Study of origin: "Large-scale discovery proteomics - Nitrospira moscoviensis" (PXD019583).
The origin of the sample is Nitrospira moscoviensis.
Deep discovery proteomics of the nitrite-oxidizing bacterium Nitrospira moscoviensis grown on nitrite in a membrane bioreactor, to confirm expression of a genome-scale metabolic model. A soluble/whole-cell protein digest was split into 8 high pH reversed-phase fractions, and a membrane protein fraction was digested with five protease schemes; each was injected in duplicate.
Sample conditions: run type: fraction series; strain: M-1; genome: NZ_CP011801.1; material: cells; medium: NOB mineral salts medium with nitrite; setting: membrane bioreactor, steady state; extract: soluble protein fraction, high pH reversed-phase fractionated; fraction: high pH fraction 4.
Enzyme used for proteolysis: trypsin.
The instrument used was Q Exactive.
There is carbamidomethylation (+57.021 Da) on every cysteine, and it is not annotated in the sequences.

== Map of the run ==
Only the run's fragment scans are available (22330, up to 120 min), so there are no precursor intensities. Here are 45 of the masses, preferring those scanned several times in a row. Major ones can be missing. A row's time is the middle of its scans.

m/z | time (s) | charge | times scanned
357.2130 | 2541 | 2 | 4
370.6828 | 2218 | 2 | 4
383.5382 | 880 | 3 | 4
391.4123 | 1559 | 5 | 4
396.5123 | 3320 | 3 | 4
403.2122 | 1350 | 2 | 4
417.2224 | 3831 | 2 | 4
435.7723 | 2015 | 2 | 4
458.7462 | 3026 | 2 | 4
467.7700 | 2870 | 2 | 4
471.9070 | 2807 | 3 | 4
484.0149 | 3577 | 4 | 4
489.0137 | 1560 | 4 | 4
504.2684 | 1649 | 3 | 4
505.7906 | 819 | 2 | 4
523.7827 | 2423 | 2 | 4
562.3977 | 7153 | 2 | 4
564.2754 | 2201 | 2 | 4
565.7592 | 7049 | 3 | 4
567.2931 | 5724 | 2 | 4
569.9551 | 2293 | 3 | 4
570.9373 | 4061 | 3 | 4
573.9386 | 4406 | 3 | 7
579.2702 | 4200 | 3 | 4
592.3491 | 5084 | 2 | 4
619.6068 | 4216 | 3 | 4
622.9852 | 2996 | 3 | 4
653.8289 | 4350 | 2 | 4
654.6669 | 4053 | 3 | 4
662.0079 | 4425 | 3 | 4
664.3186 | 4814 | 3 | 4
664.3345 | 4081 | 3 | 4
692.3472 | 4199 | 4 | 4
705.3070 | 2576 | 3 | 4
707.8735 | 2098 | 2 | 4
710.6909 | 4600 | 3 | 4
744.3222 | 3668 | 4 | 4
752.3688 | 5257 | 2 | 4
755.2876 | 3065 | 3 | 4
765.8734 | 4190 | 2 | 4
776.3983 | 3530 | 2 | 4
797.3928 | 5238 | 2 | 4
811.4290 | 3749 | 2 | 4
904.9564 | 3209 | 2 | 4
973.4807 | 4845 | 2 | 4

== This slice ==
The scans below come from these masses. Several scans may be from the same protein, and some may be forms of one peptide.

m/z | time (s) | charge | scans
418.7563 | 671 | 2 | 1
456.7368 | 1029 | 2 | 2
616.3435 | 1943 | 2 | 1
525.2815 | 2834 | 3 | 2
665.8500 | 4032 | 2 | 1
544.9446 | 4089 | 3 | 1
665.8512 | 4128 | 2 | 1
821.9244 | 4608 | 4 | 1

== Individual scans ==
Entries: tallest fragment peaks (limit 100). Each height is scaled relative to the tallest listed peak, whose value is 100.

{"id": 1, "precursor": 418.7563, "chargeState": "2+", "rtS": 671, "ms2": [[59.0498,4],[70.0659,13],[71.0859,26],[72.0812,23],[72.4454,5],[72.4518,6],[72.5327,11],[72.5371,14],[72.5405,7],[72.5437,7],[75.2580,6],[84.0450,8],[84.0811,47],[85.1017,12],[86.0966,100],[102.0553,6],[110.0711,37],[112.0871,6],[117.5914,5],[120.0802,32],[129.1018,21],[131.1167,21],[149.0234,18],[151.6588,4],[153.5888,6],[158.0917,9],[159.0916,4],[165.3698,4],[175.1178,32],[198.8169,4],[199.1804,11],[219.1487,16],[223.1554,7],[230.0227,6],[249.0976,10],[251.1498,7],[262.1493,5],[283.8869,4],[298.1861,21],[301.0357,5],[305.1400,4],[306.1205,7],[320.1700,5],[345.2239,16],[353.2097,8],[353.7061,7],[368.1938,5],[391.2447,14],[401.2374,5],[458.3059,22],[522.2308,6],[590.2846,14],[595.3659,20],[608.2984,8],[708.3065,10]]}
Assignments: Imm-V at 72.0812; Imm-Q-NH3 at 84.0450; Imm-L/I at 86.0966; Imm-H at 110.0711; Imm-R-NH3 at 112.0871; y1-NH3 at 158.0917; y1 at 175.1178; y5++ at 298.1861; y3 at 345.2239; y6-NH3++ at 353.7061; y4 at 458.3059; y5 at 595.3659
Peptide candidates:
1. LQHLAVR (0.95)

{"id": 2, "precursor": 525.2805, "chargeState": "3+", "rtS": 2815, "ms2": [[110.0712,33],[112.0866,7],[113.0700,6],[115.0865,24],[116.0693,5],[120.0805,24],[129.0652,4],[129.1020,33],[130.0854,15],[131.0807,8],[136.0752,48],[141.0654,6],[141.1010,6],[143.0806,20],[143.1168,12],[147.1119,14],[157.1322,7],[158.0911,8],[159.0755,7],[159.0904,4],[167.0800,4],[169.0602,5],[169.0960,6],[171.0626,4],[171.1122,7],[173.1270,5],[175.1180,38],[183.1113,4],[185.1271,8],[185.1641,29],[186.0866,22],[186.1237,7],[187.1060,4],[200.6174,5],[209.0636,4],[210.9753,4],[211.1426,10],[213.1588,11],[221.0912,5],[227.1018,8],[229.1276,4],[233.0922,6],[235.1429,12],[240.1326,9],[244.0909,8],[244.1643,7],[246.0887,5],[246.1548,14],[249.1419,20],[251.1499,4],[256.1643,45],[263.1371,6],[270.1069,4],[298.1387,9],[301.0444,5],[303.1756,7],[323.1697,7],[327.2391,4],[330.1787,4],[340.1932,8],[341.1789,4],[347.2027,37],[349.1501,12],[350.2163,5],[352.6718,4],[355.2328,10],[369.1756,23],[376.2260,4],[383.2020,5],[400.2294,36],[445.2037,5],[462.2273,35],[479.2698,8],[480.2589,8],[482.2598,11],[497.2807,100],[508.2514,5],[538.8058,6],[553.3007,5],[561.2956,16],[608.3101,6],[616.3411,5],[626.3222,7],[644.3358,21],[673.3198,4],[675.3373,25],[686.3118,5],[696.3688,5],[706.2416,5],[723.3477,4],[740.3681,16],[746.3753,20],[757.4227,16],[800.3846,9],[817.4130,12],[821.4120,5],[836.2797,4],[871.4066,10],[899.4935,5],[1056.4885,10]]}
Assignments: Imm-R-NH3 at 112.0866; Imm-F at 120.0805; y1-NH3 at 158.0911; y1 at 175.1180; y2-NH3 at 229.1276; y2 at 246.1548; internal PEA at 298.1387; y3-NH3 at 330.1787; y3 at 347.2027; internal PEAA at 369.1756; y4-NH3 at 445.2037; y4 at 462.2273; internal PEAAL at 482.2598; y5 at 561.2956; a6 at 616.3411; b6-H2O at 626.3222; b6 at 644.3358; y6 at 675.3373; y7 at 746.3753; b7 at 757.4227; y8-NH3 at 800.3846; y8 at 817.4130; b9 at 899.4935
Peptide candidates:
1. KFPEAALAANVDTAR (0.99)
Looks chimeric with: AALVYGQMNEPPGAR, charge 3, m/z 525.26; its peaks: b2 at 143.0806; b3 at 256.1643; y3 at 303.1756; b4 at 355.2328; y4 at 400.2294; y5 at 497.2807; y7 at 740.3681; y8 at 871.4066; y10 at 1056.4885

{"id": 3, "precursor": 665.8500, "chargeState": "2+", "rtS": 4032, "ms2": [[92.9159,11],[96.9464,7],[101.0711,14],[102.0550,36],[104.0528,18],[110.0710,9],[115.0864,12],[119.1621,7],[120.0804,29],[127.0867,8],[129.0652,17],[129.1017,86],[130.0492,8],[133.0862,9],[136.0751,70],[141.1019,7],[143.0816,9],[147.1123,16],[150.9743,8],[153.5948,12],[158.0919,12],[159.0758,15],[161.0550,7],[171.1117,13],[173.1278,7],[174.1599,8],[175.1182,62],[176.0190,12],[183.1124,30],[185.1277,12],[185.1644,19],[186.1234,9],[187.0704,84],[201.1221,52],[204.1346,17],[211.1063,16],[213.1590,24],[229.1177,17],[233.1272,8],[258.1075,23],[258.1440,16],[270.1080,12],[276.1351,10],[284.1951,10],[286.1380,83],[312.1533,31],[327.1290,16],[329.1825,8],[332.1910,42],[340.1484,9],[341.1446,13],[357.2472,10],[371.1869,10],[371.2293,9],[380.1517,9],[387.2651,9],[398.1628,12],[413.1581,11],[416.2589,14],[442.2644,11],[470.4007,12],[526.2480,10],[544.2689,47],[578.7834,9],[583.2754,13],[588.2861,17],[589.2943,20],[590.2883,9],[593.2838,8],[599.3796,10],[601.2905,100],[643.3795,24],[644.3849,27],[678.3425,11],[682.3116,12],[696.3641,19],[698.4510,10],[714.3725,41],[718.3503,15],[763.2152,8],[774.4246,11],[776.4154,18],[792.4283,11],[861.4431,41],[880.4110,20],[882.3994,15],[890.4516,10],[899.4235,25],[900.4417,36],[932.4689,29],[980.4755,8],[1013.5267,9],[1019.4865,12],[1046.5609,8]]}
Assignments: Imm-E at 102.0550; Imm-F at 120.0804; y1-H2O at 129.1017; y1 at 147.1123; a2 at 159.0758; y2-H2O at 186.1234; b2 at 187.0704; y2 at 204.1346; a3 at 258.1440; internal GPN(+0.98) at 270.1080; internal VLA at 284.1951; b3 at 286.1380; internal GPN(+0.98)G at 327.1290; y4 at 332.1910; internal PN(+0.98)GA at 341.1446; internal PN(+0.98)GAG at 398.1628; y6 at 544.2689; y7 at 601.2905; y8 at 714.3725; y9 at 861.4431
Peptide candidates:
1. GEVLAFLGPN(+0.98)GAGK (0.98)

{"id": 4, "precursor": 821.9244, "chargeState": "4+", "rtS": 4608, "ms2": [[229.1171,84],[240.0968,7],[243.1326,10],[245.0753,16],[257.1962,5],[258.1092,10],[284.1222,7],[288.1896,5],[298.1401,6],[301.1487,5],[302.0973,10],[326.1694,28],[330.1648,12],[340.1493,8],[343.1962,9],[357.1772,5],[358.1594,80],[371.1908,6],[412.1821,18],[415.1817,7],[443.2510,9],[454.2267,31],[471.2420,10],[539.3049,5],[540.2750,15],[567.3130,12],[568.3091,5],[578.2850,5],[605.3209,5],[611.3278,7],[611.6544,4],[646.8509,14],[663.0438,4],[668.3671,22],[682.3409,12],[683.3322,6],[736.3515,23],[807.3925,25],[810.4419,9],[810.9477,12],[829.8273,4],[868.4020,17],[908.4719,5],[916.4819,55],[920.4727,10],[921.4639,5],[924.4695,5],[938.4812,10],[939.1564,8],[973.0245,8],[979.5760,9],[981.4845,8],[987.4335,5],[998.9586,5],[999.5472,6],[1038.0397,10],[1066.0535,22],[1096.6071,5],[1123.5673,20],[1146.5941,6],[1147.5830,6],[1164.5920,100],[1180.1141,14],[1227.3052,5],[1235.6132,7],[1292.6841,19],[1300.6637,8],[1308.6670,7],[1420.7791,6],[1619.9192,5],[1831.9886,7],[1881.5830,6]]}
Assignments: b2 at 229.1171; internal EQ-H2O at 240.0968; internal EL at 243.1326; internal DE at 245.0753; internal KK at 257.1962; internal EQ at 258.1092; internal PDA at 284.1222; internal DGE at 302.0973; internal PVE at 326.1694; a3 at 330.1648; b3-H2O at 340.1493; internal LAGT at 343.1962; internal VEQ at 357.1772; b3 at 358.1594; internal EQI at 371.1908; internal PDAQ at 412.1821; internal IDGE at 415.1817; a4 at 443.2510; internal PVEQ at 454.2267; b4 at 471.2420; internal PDAQK at 540.2750; internal PVEQI at 567.3130; y6 at 578.2850; y18+++ at 611.3278; y13++ at 646.8509; internal PDAQKK at 668.3671; internal PVEQID at 682.3409; y8 at 736.3515; y9 at 807.3925; y16++ at 810.4419; y16++ iso1 at 810.9477; y18++ at 916.4819; y10 at 920.4727; b26+++ at 921.4639; b8 at 924.4695; y19++ at 973.0245; y21++ at 1066.0535; y22++ at 1123.5673; y12-H2O at 1146.5941; y12 at 1164.5920; y23++ at 1180.1141; y24-NH3++ at 1235.6132; y13 at 1292.6841; y25++ at 1308.6670; y14 at 1420.7791
Peptide candidates:
1. LDELPVEQIDGEIPDAQKKPFLAGTGTSGTR picked at isotope +2 (0.99)

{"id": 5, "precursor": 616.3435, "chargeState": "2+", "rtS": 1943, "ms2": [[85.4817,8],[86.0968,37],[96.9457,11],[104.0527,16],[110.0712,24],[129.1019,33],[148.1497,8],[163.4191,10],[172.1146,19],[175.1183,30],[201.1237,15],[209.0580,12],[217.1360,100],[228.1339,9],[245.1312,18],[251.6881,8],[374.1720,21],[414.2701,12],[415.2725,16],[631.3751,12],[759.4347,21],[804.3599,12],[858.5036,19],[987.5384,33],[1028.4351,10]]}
Assignments: Imm-L/I at 86.0968; Imm-M at 104.0527; y1 at 175.1183; a2 at 217.1360; internal VQ at 228.1339; b2 at 245.1312; b3 at 374.1720; y5 at 631.3751; y6 at 759.4347; y7 at 858.5036; y8 at 987.5384
Peptide candidates:
1. MIEVQNITKR (0.90)

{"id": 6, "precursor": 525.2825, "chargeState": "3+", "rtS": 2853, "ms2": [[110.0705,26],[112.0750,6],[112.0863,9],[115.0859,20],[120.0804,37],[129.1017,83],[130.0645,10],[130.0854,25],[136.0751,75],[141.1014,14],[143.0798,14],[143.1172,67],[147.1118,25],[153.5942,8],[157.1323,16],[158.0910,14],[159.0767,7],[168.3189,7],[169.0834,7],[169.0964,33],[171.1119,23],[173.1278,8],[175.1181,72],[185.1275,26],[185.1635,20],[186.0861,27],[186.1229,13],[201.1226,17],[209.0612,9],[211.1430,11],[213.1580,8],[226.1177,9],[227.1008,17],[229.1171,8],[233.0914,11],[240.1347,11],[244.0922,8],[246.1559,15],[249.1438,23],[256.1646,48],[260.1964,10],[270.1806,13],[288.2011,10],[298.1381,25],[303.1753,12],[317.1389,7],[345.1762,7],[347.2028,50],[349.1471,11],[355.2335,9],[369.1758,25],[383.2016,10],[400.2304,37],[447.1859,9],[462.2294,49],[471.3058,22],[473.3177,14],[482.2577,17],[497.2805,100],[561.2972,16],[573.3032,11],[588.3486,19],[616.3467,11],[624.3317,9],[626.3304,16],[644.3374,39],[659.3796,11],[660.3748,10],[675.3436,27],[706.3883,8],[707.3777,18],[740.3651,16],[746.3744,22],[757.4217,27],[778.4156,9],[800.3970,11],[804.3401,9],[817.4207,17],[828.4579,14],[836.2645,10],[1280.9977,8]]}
The same precursor as scan 2. The peaks in common include that scan's y1, y2, y3, y4, y5, y6, y7 and y8.
Assignments: Imm-R-NH3 at 112.0863; Imm-F at 120.0804; y1-NH3 at 158.0910; y1 at 175.1181; y2 at 246.1559; internal AAL at 256.1646; internal PEA at 298.1381; y3 at 347.2028; internal PEAA at 369.1758; y4 at 462.2294; internal PEAAL at 482.2577; y5 at 561.2972; b5 at 573.3032; a6 at 616.3467; b6-H2O at 626.3304; b6 at 644.3374; y6 at 675.3436; y7 at 746.3744; b7 at 757.4217; y8 at 817.4207; b8 at 828.4579
Peptide candidates:
1. KFPEAALAANVDTAR (0.99)

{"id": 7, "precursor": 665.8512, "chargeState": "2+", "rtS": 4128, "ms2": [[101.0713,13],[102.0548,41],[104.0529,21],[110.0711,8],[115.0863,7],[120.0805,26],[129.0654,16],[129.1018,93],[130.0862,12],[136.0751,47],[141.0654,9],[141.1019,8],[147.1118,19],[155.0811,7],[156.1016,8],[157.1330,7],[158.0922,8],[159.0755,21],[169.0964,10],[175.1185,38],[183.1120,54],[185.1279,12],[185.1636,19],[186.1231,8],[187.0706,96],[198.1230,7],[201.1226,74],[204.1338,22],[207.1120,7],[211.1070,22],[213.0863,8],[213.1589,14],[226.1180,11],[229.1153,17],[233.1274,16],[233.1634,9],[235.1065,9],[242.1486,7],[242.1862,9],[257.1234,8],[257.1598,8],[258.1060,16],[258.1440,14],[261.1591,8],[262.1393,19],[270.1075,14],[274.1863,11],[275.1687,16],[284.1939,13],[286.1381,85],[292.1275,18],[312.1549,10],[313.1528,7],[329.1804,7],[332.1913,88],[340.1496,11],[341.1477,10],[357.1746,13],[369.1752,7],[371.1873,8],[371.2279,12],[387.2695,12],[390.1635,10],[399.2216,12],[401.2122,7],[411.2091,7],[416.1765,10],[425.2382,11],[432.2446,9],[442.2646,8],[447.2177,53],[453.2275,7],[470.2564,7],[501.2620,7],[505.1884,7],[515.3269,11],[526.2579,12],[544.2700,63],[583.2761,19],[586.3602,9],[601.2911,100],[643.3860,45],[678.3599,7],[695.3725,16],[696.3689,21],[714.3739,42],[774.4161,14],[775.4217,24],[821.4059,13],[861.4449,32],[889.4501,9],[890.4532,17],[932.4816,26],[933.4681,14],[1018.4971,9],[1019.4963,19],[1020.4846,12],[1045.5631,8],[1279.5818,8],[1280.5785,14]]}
The same precursor as scan 3, but 2 min later. The peaks in common include scan 3's b3, y1, y2, y4, y6, y7, y8 and y9.
Assignments: Imm-E at 102.0548; Imm-F at 120.0805; y1-H2O at 129.1018; y1-NH3 at 130.0862; y1 at 147.1118; a2 at 159.0755; y2-H2O at 186.1231; b2 at 187.0706; y2 at 204.1338; y3-H2O at 257.1598; a3 at 258.1440; internal GPN(+0.98) at 270.1075; y3 at 275.1687; internal VLA at 284.1939; b3 at 286.1381; y4 at 332.1913; a4 at 371.2279; b4 at 399.2216; a5 at 442.2646; y5 at 447.2177; b5 at 470.2564; y6 at 544.2700; y7 at 601.2911; y8 at 714.3739; y9 at 861.4449; y10 at 932.4816; y11 at 1045.5631
Peptide candidates:
1. GEVLAFLGPN(+0.98)GAGK (0.99)

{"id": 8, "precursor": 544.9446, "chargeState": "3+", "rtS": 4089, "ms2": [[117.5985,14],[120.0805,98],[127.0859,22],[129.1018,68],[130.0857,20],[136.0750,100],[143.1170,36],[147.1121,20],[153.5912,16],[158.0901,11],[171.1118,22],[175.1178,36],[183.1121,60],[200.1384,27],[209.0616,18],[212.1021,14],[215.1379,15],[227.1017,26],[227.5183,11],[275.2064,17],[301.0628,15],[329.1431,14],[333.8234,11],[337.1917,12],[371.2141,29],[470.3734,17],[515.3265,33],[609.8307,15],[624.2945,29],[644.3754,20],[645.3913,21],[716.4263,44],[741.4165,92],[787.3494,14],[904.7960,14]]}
Assignments: Imm-F at 120.0805; a2 at 143.1170; y1-NH3 at 158.0901; b2 at 171.1118; y1 at 175.1178; a3 at 200.1384; internal GGVD at 329.1431; y6++ at 371.2141; y4 at 515.3265; y6 at 741.4165
Peptide candidates:
1. IGGVDSDFTPELVQR (0.90)

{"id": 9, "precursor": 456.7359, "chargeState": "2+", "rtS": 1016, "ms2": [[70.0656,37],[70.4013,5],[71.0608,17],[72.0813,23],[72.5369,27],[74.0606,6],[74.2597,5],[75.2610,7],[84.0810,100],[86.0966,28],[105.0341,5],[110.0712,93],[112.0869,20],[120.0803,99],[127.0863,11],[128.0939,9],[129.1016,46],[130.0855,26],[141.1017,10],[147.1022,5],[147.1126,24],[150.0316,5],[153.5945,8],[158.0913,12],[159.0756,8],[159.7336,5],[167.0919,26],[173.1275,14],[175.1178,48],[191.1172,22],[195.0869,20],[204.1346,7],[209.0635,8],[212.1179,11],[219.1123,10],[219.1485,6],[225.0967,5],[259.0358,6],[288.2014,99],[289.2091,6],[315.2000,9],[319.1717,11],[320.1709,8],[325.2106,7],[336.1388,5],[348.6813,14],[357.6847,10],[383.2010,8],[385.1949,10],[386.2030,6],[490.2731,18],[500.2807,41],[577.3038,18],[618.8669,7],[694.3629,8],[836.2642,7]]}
Assignments: Imm-P at 70.0656; Imm-L/I at 86.0966; Imm-H at 110.0712; Imm-R-NH3 at 112.0869; Imm-F at 120.0803; y1-NH3 at 158.0913; internal GH-CO at 167.0919; y1 at 175.1178; a2 at 191.1172; internal GH at 195.0869; b2 at 219.1123; y2 at 288.2014; y5++ at 319.1717; y7++ at 383.2010; y3-NH3 at 386.2030; y4 at 500.2807; y6 at 694.3629
Peptide candidates:
1. FAGHPDLR (0.99)

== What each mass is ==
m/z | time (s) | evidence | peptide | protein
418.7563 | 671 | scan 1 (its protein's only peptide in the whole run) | LQHLAVR | Potassium channel domain-containing protein (A0A0K2GA84) (rests on one peptide)
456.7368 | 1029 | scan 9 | FAGHPDLR | nuoCD
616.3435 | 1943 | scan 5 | MIEVQNITKR | ABC-type transport system, ATPase component (A0A0K2G9F7)
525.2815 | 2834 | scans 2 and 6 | KFPEAALAANVDTAR | nuoCD
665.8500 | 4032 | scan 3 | GEVLAFLGPN(+0.98)GAGK | ABC-type transport system, ATPase component (A0A0K2G9F7)
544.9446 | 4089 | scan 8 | IGGVDSDFTPELVQR | nuoCD
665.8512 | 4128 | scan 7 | GEVLAFLGPN(+0.98)GAGK | ABC-type transport system, ATPase component (A0A0K2G9F7)
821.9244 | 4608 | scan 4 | LDELPVEQIDGEIPDAQKKPFLAGTGTSGTR picked at isotope +2 | nuoCD

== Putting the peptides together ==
- Scans 2, 4, 6, 8 and 9: 4 peptides of NADH-quinone oxidoreductase, subunits C and D (nuoCD, A0A0K2G8R0). These scans cover residues 11-25, 123-130, 165-195 and 349-363 of its 583 residues.
- Scans 3, 5 and 7: 2 peptides of ABC-type transport system, ATPase component (NITMOv2_1175, A0A0K2G9F7). These scans cover residues 1-10 and 27-40 of its 331 residues.